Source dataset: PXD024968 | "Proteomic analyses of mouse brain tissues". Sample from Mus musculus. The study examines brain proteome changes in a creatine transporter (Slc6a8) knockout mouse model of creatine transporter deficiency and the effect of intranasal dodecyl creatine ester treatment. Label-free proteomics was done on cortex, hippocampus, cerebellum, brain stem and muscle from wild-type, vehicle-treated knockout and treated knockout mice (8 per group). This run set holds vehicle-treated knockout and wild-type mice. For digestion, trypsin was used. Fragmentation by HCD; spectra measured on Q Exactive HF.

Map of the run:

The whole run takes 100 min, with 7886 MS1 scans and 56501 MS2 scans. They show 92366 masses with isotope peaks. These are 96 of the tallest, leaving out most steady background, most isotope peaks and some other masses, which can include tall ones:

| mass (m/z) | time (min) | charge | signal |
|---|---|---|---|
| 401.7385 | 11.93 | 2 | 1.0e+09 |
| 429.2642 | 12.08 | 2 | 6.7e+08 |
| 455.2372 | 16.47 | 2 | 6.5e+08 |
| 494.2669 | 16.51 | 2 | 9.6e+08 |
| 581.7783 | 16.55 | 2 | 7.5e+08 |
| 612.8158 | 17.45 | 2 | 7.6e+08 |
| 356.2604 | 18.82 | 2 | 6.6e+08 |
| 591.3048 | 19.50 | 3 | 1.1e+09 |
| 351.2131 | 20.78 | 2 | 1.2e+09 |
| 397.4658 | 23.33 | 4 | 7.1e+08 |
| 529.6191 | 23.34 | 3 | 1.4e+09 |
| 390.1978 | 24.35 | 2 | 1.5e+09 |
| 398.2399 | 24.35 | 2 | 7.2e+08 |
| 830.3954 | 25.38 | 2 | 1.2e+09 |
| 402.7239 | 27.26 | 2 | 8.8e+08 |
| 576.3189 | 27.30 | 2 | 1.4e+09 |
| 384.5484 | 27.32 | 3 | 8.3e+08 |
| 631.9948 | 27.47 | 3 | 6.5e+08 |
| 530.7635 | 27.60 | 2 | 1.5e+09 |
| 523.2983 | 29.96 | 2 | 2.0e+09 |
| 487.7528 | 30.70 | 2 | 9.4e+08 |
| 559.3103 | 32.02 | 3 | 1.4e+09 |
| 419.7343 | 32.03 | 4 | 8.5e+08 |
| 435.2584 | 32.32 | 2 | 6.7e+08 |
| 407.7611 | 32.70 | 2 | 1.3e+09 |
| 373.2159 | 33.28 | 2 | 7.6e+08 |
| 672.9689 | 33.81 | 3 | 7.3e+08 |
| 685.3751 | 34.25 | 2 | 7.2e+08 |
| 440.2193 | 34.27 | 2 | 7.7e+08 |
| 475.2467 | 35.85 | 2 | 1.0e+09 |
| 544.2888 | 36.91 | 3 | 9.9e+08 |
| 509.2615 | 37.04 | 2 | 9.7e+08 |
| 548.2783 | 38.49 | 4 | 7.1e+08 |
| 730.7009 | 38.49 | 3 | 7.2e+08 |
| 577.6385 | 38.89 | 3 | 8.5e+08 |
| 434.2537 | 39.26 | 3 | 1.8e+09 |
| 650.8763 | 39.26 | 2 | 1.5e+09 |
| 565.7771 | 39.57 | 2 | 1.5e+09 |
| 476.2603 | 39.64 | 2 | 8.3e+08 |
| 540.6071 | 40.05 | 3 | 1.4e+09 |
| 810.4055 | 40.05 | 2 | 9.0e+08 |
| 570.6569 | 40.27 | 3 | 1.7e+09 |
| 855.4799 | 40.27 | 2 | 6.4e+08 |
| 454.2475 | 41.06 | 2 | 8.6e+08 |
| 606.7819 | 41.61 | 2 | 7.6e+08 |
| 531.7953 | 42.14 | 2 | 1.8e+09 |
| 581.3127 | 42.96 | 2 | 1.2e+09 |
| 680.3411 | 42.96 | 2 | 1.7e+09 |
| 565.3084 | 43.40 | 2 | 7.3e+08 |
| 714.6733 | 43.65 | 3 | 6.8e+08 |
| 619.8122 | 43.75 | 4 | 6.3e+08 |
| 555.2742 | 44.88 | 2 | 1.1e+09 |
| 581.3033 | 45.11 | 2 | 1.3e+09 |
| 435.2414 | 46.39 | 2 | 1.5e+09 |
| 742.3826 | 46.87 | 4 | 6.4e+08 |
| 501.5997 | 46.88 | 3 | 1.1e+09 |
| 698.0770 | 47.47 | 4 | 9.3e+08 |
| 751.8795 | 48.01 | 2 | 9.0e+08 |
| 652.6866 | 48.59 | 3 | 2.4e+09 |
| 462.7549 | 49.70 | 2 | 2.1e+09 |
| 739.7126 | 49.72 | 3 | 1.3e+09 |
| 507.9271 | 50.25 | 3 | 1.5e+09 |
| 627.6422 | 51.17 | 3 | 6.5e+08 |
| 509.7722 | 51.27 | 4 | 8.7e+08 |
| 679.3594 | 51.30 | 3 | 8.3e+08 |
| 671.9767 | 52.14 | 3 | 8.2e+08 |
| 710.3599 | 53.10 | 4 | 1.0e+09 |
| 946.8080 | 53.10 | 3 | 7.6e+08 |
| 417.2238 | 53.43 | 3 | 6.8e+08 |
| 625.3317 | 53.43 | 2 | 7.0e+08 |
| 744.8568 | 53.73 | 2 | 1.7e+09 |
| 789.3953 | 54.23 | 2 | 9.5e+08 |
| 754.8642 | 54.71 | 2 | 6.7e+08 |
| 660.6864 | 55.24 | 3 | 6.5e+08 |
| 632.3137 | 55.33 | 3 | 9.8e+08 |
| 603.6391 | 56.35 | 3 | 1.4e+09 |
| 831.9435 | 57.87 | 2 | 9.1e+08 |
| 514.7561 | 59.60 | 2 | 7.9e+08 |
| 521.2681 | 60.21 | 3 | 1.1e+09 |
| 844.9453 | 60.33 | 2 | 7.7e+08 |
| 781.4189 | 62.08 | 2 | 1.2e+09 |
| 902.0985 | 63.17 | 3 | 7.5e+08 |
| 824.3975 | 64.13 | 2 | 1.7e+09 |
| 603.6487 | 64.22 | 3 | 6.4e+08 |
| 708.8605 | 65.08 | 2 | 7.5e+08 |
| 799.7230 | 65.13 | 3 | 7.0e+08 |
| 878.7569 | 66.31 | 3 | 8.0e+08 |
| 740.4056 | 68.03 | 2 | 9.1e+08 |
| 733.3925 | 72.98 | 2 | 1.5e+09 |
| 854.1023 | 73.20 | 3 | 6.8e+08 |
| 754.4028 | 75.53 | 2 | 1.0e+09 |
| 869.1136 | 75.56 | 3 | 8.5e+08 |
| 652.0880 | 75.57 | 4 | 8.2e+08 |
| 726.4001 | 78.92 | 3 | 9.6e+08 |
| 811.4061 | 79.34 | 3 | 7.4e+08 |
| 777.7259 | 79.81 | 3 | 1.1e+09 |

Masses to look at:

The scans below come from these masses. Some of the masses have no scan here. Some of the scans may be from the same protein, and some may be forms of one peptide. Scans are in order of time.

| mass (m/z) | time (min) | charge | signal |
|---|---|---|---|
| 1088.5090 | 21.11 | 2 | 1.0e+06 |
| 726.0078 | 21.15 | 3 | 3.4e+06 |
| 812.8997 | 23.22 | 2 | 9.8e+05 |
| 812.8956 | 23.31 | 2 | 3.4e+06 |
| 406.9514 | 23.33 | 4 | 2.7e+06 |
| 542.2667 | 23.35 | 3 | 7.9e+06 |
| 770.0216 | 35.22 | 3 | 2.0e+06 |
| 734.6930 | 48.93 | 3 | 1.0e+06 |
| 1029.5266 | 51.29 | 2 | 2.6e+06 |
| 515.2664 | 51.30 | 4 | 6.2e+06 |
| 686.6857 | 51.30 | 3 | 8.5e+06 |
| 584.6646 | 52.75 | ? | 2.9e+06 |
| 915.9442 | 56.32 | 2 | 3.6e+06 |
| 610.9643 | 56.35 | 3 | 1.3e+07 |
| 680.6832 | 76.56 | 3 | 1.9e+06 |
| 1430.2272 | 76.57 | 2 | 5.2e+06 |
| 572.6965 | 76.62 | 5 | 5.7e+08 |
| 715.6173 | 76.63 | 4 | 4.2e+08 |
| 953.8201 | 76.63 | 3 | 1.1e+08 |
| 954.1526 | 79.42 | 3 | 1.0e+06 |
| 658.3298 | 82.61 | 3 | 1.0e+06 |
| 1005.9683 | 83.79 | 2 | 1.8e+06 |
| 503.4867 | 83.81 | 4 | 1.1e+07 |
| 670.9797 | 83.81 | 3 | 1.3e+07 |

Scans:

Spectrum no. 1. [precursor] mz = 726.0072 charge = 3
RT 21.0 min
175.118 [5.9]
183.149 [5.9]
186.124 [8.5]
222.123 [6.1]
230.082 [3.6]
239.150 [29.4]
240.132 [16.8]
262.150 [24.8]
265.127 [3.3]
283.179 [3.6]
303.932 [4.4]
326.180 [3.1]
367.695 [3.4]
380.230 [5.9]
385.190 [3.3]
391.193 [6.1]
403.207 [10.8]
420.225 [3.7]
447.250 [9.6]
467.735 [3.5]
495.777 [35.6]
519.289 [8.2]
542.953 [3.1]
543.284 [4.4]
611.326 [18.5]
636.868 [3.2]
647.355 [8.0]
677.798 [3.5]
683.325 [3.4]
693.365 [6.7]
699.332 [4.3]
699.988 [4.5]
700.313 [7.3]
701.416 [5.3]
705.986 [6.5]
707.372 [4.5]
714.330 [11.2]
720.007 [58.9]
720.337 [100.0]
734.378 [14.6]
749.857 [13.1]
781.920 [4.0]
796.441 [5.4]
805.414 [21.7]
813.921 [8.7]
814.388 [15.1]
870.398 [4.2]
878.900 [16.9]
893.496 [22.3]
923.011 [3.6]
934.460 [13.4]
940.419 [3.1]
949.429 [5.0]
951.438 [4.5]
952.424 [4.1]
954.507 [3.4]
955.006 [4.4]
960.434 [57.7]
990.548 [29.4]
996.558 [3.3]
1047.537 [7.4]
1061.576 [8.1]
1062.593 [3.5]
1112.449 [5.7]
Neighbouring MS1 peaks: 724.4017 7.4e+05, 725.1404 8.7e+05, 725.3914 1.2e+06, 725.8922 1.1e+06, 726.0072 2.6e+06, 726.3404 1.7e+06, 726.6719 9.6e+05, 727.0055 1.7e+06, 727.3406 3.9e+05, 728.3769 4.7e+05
Matches: {"QKYEETQAELEASQKESR with a sodium ion in place of a proton (+21.982 Da); the site is not settled": "90%"}
Source protein: Myosin-4 (Myh4, Q5SX39)
Ions assigned: 720.337 [prec-NH3+++], 720.007 [prec-H2O+++], 960.434 [y(16)++], 239.150 [b(2)-H2O], 262.150 [y(2)], 805.414 [y(7)], 878.900 [y(15)++], 240.132 [b(2)-NH3], 814.388 [y(14)++], 734.378 [y(6)], 934.460 [y(8)], 749.857 [y(13)++], 403.207 [y(7)++], 519.289 [y(4)], 647.355 [y(5)], 1047.537 [y(9)], 391.193 [y(3)], 175.118 [y(1)], 1112.449 [b(9)-NH3], 949.429 [b(16)-NH3++], 951.438 [y(16)-H2O++], 699.332 [y(12)++], 870.398 [y(15)-NH3++], 420.225 [b(3)], 677.798 [b(11)-NH3++], 467.735 [y(8)++], 683.325 [y(17)+++], 367.695 [y(6)++]

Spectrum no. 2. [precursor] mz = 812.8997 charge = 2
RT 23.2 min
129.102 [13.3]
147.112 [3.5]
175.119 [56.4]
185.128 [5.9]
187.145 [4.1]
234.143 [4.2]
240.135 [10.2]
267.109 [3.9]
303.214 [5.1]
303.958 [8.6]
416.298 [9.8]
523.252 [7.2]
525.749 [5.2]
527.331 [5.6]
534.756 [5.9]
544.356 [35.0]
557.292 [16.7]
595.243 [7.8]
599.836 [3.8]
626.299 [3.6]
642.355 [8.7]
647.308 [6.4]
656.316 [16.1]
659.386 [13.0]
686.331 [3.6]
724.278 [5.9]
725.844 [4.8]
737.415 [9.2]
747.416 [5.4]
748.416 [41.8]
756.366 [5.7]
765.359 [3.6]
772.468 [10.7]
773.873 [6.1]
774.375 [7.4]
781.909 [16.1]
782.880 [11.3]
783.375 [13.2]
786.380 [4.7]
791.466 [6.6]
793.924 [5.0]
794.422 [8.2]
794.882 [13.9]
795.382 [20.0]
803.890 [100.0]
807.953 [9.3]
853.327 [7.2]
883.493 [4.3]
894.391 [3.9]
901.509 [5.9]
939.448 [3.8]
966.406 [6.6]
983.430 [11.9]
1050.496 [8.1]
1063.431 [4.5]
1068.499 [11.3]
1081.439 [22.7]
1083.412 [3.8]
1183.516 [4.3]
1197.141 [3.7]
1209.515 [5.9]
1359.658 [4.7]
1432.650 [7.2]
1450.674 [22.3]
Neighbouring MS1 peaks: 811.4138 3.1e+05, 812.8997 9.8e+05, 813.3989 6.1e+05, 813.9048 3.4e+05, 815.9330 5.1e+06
Matches: {"IAEKDEEIDQLKR + a potassium ion in place of a proton (+37.956 Da) (site open)": "90%"}
Source protein: Myosin-4 (Myh4, Q5SX39) (or a close relative)
Ions assigned: 803.890 [prec-H2O++], 175.119 [y(1)], 544.356 [y(4)], 1081.439 [b(9)], 1450.674 [b(12)], 557.292 [b(5)], 656.316 [y(10)++], 659.386 [y(5)], 1068.499 [y(8)], 772.468 [y(6)], 416.298 [y(3)], 642.355 [y(5)-NH3], 1050.496 [y(8)-H2O], 1432.650 [b(12)-H2O], 853.327 [b(7)], 966.406 [b(8)], 647.308 [y(10)-H2O++], 534.756 [y(8)++], 901.509 [y(7)], 724.278 [b(6)], 1209.515 [b(10)], 185.128 [b(2)], 756.366 [y(12)++], 527.331 [y(4)-NH3], 525.749 [y(8)-H2O++], 303.214 [y(2)], 725.844 [b(12)++], 1063.431 [b(9)-H2O], 1183.516 [y(9)], 883.493 [y(7)-H2O]

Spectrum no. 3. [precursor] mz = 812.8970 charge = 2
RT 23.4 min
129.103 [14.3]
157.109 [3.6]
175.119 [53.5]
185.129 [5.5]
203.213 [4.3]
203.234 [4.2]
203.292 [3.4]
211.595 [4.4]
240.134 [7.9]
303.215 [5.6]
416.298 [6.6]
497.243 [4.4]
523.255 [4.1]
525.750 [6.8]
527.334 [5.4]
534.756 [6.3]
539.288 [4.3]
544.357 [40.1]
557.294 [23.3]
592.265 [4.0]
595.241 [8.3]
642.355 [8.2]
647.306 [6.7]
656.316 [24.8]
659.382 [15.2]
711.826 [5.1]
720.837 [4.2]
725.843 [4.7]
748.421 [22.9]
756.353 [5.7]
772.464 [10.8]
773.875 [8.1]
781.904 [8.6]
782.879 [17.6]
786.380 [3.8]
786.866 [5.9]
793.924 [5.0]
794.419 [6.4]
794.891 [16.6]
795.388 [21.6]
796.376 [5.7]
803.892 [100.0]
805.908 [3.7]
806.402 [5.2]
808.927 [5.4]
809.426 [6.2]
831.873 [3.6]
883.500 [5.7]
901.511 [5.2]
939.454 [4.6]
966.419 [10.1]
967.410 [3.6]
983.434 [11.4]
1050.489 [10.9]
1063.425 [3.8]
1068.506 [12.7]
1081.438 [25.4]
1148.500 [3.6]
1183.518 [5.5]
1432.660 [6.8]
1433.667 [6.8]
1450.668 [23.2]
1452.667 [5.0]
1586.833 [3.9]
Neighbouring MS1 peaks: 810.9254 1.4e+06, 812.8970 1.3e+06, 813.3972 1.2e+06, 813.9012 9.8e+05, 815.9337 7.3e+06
Same precursor as scan 2 and at about the same time. A modification may sit on another residue here, which would move the fragments between the two sites. Shared peaks include scan 2's y(4), y(5), y(6), y(8), y(8)++, y(9), y(10)++ and y(12)++.
Matches: {"IAEKDEEIDQLKR plus a calcium ion in place of two protons (+37.947 Da), site not determined": "90%"}
Source protein: Myosin-4 (Myh4, Q5SX39) (or a close relative)
Ions assigned: 803.892 [prec-H2O++], 175.119 [y(1)], 544.357 [y(4)], 1081.438 [b(9)], 656.316 [y(10)++], 557.294 [b(5)], 1450.668 [b(12)], 659.382 [y(5)], 1068.506 [y(8)], 1050.489 [y(8)-H2O], 772.464 [y(6)], 966.419 [b(8)], 642.355 [y(5)-NH3], 525.750 [y(8)-H2O++], 1433.667 [b(12)-NH3], 1432.660 [b(12)-H2O], 647.306 [y(10)-H2O++], 416.298 [y(3)], 534.756 [y(8)++], 756.353 [y(12)++], 303.215 [y(2)], 185.129 [b(2)], 1183.518 [y(9)], 527.334 [y(4)-NH3], 711.826 [y(11)-H2O++], 725.843 [b(12)++], 939.454 [y(7)], 539.288 [b(5)-H2O], 720.837 [y(11)++], 592.265 [y(9)++], 1063.425 [b(9)-H2O], 157.109 [y(1)-H2O]

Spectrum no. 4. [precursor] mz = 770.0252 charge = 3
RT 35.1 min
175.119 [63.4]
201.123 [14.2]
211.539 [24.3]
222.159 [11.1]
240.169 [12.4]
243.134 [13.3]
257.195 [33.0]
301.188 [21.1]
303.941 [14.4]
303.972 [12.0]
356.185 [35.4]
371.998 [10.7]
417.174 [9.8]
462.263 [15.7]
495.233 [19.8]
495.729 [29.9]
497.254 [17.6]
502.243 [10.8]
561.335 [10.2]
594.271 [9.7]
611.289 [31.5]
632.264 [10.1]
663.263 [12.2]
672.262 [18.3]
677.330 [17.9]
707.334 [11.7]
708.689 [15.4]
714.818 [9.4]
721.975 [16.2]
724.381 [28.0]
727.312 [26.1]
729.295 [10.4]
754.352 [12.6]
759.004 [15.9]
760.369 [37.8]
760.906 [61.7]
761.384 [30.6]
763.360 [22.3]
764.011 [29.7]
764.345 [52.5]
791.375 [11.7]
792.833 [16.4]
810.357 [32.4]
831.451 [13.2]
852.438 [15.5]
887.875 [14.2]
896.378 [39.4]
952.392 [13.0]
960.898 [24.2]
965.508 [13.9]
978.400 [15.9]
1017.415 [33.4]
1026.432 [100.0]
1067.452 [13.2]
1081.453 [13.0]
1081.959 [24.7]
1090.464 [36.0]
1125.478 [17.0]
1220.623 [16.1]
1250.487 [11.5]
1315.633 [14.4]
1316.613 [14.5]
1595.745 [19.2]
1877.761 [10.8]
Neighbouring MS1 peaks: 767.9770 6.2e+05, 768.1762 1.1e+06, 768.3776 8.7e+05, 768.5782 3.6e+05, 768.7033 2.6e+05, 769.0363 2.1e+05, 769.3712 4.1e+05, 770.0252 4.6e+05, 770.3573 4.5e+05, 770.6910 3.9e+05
Matches: {"KKMEGDLNEMEIQLNHANR with a potassium ion in place of a proton (+37.956 Da); the site is not settled": "90%"}
Source protein: Myosin-4 (Myh4, Q5SX39) (or a close relative)
Ions assigned: 1026.432 [y(17)++], 175.119 [y(1)], 764.345 [prec-NH3+++], 896.378 [y(15)++], 1090.464 [y(18)++], 1017.415 [y(17)-H2O++], 257.195 [b(2)], 810.357 [y(13)++], 611.289 [y(5)], 764.011 [prec-H2O+++], 724.381 [y(6)], 727.312 [y(18)+++], 1081.959 [y(18)-NH3++], 960.898 [y(16)++], 672.262 [b(11)++], 497.254 [y(4)], 792.833 [b(13)++], 852.438 [y(7)], 887.875 [y(15)-NH3++], 965.508 [y(8)], 1067.452 [b(18)++], 1081.453 [y(18)-H2O++], 952.392 [y(16)-NH3++], 240.169 [b(2)-NH3], 663.263 [b(11)-H2O++], 594.271 [y(5)-NH3]

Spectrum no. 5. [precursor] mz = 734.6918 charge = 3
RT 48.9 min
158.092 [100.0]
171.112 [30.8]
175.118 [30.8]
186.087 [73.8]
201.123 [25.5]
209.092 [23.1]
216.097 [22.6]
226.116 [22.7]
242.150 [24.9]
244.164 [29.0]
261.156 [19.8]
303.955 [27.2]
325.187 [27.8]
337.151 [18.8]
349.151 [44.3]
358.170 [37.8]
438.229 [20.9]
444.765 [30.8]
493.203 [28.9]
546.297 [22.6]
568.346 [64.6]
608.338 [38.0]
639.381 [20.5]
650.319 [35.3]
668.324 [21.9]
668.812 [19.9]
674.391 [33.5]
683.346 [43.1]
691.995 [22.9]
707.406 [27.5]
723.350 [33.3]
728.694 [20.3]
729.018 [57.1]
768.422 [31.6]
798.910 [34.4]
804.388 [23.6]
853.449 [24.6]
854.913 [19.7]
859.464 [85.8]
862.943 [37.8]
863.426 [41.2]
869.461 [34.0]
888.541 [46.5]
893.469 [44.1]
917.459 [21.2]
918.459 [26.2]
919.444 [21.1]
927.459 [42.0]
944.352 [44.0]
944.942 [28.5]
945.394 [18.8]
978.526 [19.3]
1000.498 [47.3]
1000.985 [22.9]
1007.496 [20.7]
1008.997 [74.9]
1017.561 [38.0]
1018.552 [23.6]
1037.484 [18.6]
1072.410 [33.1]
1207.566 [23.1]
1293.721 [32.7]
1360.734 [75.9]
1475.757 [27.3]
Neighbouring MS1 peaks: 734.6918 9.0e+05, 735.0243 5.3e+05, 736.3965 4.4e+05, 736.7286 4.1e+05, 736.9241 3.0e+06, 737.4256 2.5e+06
Matches: {"NAYEESLDQLETLKRENK and a sodium ion in place of a proton (+21.982 Da), position not fixed by the fragments": "90%"}
Source protein: Myosin-4 (Myh4, Q5SX39) (or a close relative)
Ions assigned: 158.092 [a(2)], 1008.997 [y(16)++], 186.087 [b(2)], 729.018 [prec-NH3+++], 1000.498 [y(16)-NH3++], 888.541 [y(7)], 349.151 [b(3)], 944.352 [b(8)], 927.459 [y(15)++], 1017.561 [y(8)], 862.943 [y(14)++], 674.391 [y(5)], 1072.410 [b(9)], 444.765 [y(7)++], 918.459 [y(15)-H2O++], 546.297 [y(4)], 728.694 [prec-H2O+++], 261.156 [y(2)]

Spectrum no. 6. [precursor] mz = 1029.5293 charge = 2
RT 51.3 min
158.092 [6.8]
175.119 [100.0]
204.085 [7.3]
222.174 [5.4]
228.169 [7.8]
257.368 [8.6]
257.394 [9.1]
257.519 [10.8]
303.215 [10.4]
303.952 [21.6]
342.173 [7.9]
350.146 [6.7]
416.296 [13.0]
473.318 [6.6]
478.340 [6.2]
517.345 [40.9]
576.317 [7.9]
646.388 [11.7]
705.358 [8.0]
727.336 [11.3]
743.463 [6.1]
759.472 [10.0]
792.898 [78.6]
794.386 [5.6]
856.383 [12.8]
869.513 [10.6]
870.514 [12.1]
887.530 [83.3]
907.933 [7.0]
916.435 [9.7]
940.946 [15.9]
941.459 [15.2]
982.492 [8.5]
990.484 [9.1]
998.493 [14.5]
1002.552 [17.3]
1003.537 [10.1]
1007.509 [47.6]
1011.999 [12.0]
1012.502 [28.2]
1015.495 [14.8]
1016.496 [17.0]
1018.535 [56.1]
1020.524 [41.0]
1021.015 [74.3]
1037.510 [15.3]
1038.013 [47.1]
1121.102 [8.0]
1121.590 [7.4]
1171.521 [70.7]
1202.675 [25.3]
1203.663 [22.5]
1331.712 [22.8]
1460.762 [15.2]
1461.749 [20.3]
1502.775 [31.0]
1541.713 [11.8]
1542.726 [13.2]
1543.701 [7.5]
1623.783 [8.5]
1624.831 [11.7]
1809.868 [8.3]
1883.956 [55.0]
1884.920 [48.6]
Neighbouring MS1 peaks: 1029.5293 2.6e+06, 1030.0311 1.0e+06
Matches: {"VKNAYEESLDQLETLKR, carrying a sodium ion in place of a proton (+21.982 Da) at an undetermined site": "90%"}
Source protein: Myosin-4 (Myh4, Q5SX39)
Ions assigned: 175.119 [y(1)], 887.530 [y(7)], 1021.015 [prec-NH3++], 1171.521 [b(10)], 1883.956 [b(16)], 1020.524 [prec-H2O++], 517.345 [y(4)], 1202.675 [y(10)], 1331.712 [y(11)], 1002.552 [y(8)], 1542.726 [b(13) M+1], 416.296 [y(3)], 856.383 [b(7)], 870.514 [y(7)-NH3], 1541.713 [b(13)], 646.388 [y(5)], 727.336 [b(6)], 869.513 [y(7)-H2O], 303.215 [y(2)], 759.472 [y(6)], 576.317 [b(5)], 228.169 [b(2)], 158.092 [y(1)-NH3]

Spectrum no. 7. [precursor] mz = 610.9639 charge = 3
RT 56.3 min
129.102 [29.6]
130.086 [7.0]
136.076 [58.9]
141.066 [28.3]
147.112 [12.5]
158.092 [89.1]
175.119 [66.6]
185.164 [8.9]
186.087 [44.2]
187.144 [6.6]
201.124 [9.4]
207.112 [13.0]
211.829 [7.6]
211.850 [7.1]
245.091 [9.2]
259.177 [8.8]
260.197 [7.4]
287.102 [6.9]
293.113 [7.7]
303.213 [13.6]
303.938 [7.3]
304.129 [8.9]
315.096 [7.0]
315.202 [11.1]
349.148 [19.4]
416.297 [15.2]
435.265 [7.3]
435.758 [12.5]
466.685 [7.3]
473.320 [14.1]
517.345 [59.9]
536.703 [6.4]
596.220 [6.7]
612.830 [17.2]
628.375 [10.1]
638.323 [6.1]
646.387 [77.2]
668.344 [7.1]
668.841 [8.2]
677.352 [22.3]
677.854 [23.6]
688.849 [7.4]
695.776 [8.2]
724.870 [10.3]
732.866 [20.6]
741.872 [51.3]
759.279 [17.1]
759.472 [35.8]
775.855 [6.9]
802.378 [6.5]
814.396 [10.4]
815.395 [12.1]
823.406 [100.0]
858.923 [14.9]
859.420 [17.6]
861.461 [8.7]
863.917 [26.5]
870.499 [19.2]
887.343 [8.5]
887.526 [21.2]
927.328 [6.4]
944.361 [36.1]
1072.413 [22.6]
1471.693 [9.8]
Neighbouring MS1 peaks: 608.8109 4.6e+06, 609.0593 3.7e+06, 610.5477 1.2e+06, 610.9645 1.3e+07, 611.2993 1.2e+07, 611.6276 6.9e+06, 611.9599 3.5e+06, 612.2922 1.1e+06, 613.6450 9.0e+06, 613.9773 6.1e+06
Against scan 6, the neutral mass is about 227.17 Da lighter. The peaks in common include scan 6's y(1), y(2), y(3), y(4), y(5), y(6) and y(7). Moved by the same mass: scan 6's b(5) to 349.148 (b(3) here), b(10) to 944.361 (b(8) here).
Matches: {"NAYEESLDQLETLKR plus a sodium ion in place of a proton (+21.982 Da), site not determined": "90%"}
Source protein: Myosin-4 (Myh4, Q5SX39) (or a close relative)
Ions assigned: 823.406 [y(13)++], 158.092 [a(2)], 646.387 [y(5)], 175.119 [y(1)], 517.345 [y(4)], 136.076 [imm Y], 741.872 [y(12)++], 186.087 [b(2)], 944.361 [b(8)], 759.472 [y(6)], 677.854 [y(11)++ M+1], 1072.413 [b(9)], 677.352 [y(11)++], 887.526 [y(7)], 732.866 [y(12)-H2O++], 349.148 [b(3)], 870.499 [y(7)-NH3], 859.420 [y(14)++ M+1], 416.297 [y(3)], 858.923 [y(14)++], 303.213 [y(2)], 435.758 [y(7)-NH3++], 814.396 [y(13)-H2O++], 628.375 [y(5)-H2O], 201.124 [int(SL)], 259.177 [y(4)++], 668.841 [y(11)-NH3++], 293.113 [int(YE)], 435.265 [y(7)-H2O++], 668.344 [y(11)-H2O++], 927.328 [b(8)-NH3]

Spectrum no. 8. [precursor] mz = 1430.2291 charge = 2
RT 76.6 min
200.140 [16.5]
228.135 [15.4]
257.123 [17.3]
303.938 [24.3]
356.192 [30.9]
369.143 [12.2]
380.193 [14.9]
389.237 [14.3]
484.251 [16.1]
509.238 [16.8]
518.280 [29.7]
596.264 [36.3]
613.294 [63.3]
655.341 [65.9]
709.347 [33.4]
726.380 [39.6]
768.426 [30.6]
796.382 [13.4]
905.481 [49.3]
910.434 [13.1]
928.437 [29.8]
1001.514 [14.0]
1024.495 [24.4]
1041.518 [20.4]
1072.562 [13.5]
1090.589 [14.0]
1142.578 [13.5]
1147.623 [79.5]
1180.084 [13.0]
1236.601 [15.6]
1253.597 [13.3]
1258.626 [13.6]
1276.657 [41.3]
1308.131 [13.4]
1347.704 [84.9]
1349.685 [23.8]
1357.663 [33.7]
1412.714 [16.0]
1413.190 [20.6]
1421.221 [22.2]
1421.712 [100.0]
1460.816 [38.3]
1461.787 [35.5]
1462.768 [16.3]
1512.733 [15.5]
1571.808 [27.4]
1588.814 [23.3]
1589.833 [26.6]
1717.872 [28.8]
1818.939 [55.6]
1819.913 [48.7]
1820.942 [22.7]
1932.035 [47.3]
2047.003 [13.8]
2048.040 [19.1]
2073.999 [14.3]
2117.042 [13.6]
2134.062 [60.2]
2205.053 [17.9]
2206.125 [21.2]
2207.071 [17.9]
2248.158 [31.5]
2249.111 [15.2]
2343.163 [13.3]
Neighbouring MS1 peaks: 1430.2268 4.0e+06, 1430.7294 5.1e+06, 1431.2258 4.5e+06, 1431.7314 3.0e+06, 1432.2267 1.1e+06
Matches: {"NLQQEISDLTEQIAEGGKHIHELEK": "99%"}
Source protein: Myosin-4 (Myh4, Q5SX39) (or a close relative)
Ions assigned: 1421.712 [prec-NH3++], 1347.704 [y(12)], 1147.623 [y(10)], 655.341 [y(5)], 613.294 [b(5)], 2134.062 [y(19)], 1818.939 [y(16)], 905.481 [y(7)], 1932.035 [y(17)], 1276.657 [y(11)], 726.380 [b(6)], 596.264 [b(5)-NH3], 709.347 [b(6)-NH3], 356.192 [b(3)], 768.426 [y(6)], 928.437 [b(8)], 518.280 [y(4)], 1717.872 [y(15)], 1571.808 [y(14)-NH3], 1024.495 [b(9)-NH3], 1588.814 [y(14)], 1421.221 [prec-H2O++], 1041.518 [b(9)], 257.123 [int(QQ)], 509.238 [int(HELE)], 200.140 [a(2)], 484.251 [b(4)], 1512.733 [b(13)], 228.135 [b(2)], 380.193 [int(IHE)], 389.237 [y(3)], 2073.999 [b(19)-H2O], 1090.589 [y(9)], 2117.042 [y(19)-NH3], 1142.578 [b(10)], 796.382 [b(7)-NH3], 1308.131 [y(23)-NH3++], 1253.597 [b(11)-H2O], 910.434 [b(8)-H2O], 1180.084 [y(21)-NH3++]

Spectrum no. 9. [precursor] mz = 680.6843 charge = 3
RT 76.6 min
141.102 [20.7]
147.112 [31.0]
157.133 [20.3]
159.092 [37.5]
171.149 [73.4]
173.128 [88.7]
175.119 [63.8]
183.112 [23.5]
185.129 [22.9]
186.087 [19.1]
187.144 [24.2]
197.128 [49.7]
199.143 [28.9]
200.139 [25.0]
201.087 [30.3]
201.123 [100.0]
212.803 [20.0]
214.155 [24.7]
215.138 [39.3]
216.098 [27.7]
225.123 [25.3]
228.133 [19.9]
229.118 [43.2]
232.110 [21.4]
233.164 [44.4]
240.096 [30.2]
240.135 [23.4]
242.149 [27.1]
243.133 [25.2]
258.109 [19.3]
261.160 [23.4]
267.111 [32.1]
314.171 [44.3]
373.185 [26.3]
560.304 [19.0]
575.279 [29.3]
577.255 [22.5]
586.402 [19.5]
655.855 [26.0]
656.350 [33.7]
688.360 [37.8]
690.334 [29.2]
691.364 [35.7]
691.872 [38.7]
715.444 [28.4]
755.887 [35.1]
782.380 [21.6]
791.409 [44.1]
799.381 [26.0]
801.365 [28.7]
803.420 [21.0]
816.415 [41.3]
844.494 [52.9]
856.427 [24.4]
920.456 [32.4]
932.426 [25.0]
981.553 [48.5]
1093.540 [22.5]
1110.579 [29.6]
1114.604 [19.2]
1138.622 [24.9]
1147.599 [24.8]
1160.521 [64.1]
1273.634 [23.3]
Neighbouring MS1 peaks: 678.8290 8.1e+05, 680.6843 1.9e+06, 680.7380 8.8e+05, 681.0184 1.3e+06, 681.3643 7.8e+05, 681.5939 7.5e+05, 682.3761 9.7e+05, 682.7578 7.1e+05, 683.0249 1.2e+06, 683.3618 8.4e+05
Matches: {"SLEEAEASLEHEEGKILR": "90%"}
Source protein: Myosin-4 (Myh4, Q5SX39)
Ions assigned: 201.123 [b(2)], 173.128 [a(2)], 175.119 [y(1)], 844.494 [y(7)], 981.553 [y(8)], 791.409 [y(14)++], 691.872 [y(12)++ M+1], 691.364 [y(12)++], 755.887 [y(13)++], 920.456 [y(16)++], 1110.579 [y(9)], 715.444 [y(6)], 655.855 [y(11)++], 183.112 [b(2)-H2O], 586.402 [y(5)]

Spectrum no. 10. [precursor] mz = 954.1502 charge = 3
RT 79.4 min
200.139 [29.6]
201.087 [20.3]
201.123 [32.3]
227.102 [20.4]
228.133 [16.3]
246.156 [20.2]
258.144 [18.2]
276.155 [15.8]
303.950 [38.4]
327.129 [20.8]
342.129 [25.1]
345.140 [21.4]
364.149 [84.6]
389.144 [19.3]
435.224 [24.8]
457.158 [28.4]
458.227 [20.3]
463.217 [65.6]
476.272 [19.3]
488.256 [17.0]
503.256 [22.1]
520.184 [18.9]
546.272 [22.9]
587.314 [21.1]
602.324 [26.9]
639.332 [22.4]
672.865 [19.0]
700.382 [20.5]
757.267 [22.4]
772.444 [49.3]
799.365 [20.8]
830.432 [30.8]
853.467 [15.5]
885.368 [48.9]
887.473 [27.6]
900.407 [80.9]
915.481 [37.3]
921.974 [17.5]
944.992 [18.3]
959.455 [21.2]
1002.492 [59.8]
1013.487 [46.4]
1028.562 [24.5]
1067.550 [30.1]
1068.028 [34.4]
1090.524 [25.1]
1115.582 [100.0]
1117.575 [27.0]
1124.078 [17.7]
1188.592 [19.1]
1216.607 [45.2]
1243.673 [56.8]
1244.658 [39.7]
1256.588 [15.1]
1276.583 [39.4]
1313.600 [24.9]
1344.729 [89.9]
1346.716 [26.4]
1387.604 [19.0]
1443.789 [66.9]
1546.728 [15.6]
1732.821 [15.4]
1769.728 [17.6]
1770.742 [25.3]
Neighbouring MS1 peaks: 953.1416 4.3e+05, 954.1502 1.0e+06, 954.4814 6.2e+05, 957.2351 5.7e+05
Matches: {"NLQQEISDLTEQIAEGGKHIHELEK via the M+1 peak": "30%", "NLQQ[Deamidated]EISDLTEQIAEGGKHIHELEK": "15%", "NLQ[Deamidated]QEISDLTEQIAEGGKHIHELEK": "10%"}
Source protein: Myosin-4 (Myh4, Q5SX39) (or a close relative), if the peptide is right
Ions assigned, assuming the first: 200.139 [a(2)], 887.473 [y(7)-H2O], 1188.592 [y(21)++], 258.144 [y(2)-H2O], 1124.078 [y(20)++], 228.133 [b(2)], 276.155 [y(2)]

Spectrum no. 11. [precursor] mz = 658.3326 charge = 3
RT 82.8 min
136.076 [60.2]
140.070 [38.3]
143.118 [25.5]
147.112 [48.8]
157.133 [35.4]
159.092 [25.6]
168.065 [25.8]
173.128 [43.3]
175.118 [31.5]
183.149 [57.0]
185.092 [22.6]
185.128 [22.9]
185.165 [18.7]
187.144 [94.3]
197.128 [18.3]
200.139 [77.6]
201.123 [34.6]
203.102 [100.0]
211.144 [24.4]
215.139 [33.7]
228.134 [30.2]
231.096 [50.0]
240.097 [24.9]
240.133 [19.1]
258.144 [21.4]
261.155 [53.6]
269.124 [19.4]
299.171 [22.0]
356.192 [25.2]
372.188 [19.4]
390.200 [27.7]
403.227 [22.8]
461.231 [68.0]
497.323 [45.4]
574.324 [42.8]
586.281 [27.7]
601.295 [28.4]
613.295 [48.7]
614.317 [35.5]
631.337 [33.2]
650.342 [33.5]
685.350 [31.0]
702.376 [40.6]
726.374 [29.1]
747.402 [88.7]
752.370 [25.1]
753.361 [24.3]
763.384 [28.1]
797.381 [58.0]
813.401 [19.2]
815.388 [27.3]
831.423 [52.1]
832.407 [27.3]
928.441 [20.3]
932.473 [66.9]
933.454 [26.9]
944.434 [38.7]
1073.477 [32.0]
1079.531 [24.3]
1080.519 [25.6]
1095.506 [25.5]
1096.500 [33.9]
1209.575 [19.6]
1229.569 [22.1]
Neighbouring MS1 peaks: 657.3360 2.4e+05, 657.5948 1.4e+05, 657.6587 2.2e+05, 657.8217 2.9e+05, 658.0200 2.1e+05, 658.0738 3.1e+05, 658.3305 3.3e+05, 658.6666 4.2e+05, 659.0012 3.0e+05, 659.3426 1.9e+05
Against scan 8, the neutral mass is about 886.47 Da lighter. Shared peaks include that scan's b(2), b(3), b(5), b(6) and b(8). Moved by the same mass: that scan's y(10) to 261.155 (y(3) here), y(11) to 390.200 (y(4) here), y(12) to 461.231 (y(5) here), y(15) to 831.423 (y(8) here), y(16) to 932.473 (y(9) here).
Matches: {"NLQQEISDLTEQIAEGGK": "99%"}
Source protein: Myosin-4 (Myh4, Q5SX39) (or a close relative)
Ions assigned: 200.139 [a(2)], 461.231 [y(5)], 932.473 [y(9)], 261.155 [y(3)], 831.423 [y(8)], 147.112 [y(1)], 613.295 [b(5)], 574.324 [y(6)], 702.376 [y(7)], 685.350 [y(7)-NH3], 228.134 [b(2)], 726.374 [b(6)], 390.200 [y(4)], 356.192 [b(3)], 928.441 [b(8)], 372.188 [y(4)-H2O], 813.401 [b(7)]

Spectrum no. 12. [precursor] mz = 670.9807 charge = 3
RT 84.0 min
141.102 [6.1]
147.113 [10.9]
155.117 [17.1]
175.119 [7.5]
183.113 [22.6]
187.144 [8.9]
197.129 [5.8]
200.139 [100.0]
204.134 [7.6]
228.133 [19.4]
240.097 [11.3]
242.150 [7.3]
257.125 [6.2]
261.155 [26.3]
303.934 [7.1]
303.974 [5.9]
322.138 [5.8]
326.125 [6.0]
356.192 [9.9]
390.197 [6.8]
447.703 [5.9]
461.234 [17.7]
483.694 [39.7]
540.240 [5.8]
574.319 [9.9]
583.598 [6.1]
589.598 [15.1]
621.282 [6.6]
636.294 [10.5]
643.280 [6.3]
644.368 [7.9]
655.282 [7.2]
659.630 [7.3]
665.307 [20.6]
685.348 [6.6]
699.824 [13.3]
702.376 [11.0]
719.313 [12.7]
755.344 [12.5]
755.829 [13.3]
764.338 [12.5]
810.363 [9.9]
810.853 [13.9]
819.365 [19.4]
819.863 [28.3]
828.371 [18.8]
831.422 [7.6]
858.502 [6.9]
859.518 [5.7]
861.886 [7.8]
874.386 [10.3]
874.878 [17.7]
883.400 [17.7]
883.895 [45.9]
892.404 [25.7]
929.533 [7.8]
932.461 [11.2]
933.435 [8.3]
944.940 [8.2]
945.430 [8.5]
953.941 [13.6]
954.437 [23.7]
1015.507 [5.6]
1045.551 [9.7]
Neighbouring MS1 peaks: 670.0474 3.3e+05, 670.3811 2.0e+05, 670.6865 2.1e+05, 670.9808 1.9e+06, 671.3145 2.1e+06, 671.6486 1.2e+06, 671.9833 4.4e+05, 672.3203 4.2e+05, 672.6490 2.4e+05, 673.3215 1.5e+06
Relative to scan 11, this peptide measures about 37.94 Da heavier. The peaks in common include that scan's y(1), y(3), y(4), y(5), y(6), y(7), y(8) and y(9).
Matches: {"NLQQEISDLTEQIAEGGK plus a calcium ion in place of two protons (+37.947 Da), site not determined": "90%"}
Source protein: Myosin-4 (Myh4, Q5SX39) (or a close relative)
Ions assigned: 200.139 [a(2)], 883.895 [y(16)-NH3++], 819.863 [y(15)-NH3++], 261.155 [y(3)], 892.404 [y(16)++], 665.307 [prec-NH3+++], 819.365 [y(15)-H2O++], 228.133 [b(2)], 828.371 [y(15)++], 461.234 [y(5)], 883.400 [y(16)-H2O++], 755.829 [y(14)-NH3++], 699.824 [y(13)++], 764.338 [y(14)++], 755.344 [y(14)-H2O++], 932.461 [y(9)], 702.376 [y(7)], 147.113 [y(1)], 356.192 [b(3)], 574.319 [y(6)], 1045.551 [y(10)], 831.422 [y(8)], 204.134 [y(2)], 242.150 [int(LQ)], 390.197 [y(4)], 685.348 [y(7)-NH3], 643.280 [y(12)++], 257.125 [int(QQ)]

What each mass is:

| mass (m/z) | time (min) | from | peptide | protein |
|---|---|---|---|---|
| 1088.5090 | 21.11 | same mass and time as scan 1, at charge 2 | QKYEETQAELEASQKESR + a sodium ion in place of a proton (+21.982 Da) (site open) | Myh4 |
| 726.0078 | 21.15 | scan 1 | QKYEETQAELEASQKESR and a sodium ion in place of a proton (+21.982 Da), position not fixed by the fragments | Myh4 |
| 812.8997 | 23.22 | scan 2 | IAEKDEEIDQLKR with a potassium ion in place of a proton (+37.956 Da) (unlocalised) | Myh4 (or a close relative) |
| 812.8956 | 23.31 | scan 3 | IAEKDEEIDQLKR plus a calcium ion in place of two protons (+37.947 Da), site not determined | Myh4 (or a close relative) |
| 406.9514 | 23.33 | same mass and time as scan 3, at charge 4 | IAEKDEEIDQLKR, carrying a calcium ion in place of two protons (+37.947 Da) at an undetermined site | Myh4 (or a close relative) |
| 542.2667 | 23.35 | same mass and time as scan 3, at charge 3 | IAEKDEEIDQLKR plus a calcium ion in place of two protons (+37.947 Da), site not determined | Myh4 (or a close relative) |
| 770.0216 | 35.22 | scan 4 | KKMEGDLNEMEIQLNHANR, carrying a potassium ion in place of a proton (+37.956 Da) at an undetermined site | Myh4 (or a close relative) |
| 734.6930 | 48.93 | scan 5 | NAYEESLDQLETLKRENK plus a sodium ion in place of a proton (+21.982 Da), site not determined | Myh4 (or a close relative) |
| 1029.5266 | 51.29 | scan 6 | VKNAYEESLDQLETLKR + a sodium ion in place of a proton (+21.982 Da) (site open) | Myh4 |
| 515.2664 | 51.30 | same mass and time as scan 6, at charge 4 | VKNAYEESLDQLETLKR plus a sodium ion in place of a proton (+21.982 Da), site not determined | Myh4 |
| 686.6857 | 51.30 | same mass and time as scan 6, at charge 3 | VKNAYEESLDQLETLKR with a sodium ion in place of a proton (+21.982 Da); the site is not settled | Myh4 |
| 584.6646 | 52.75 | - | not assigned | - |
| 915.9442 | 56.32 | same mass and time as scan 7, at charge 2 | NAYEESLDQLETLKR plus a sodium ion in place of a proton (+21.982 Da), site not determined | Myh4 (or a close relative) |
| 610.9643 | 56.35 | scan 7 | NAYEESLDQLETLKR with a sodium ion in place of a proton (+21.982 Da) (unlocalised) | Myh4 (or a close relative) |
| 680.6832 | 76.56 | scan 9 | SLEEAEASLEHEEGKILR | Myh4 |
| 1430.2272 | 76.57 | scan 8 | NLQQEISDLTEQIAEGGKHIHELEK | Myh4 (or a close relative) |
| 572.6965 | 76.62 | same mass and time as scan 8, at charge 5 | NLQQEISDLTEQIAEGGKHIHELEK | Myh4 (or a close relative) |
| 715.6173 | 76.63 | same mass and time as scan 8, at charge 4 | NLQQEISDLTEQIAEGGKHIHELEK | Myh4 (or a close relative) |
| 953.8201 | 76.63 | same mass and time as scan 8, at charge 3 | NLQQEISDLTEQIAEGGKHIHELEK | Myh4 (or a close relative) |
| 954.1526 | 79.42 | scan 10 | NLQQEISDLTEQIAEGGKHIHELEK via the M+1 peak (only a guess) | Myh4 (or a close relative), if the peptide is right |
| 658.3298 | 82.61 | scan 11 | NLQQEISDLTEQIAEGGK | Myh4 (or a close relative) |
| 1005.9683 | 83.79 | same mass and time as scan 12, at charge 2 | NLQQEISDLTEQIAEGGK plus a calcium ion in place of two protons (+37.947 Da), site not determined | Myh4 (or a close relative) |
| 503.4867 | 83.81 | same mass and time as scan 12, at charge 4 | NLQQEISDLTEQIAEGGK with a calcium ion in place of two protons (+37.947 Da) (unlocalised) | Myh4 (or a close relative) |
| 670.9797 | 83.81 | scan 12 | NLQQEISDLTEQIAEGGK and a calcium ion in place of two protons (+37.947 Da), position not fixed by the fragments | Myh4 (or a close relative) |

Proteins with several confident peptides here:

- Scans 1, 2, 3, 4, 5, 6, 7, 8, 9, 11 and 12: 9 peptides of Myosin-4 (Myh4, Q5SX39). These scans cover residues 1462-1479, 1488-1532, 1547-1564, 1580-1592 and 1620-1638 of its 1939 residues. 6 of the peptides could also come from a close relative. Scan 10 may belong here too.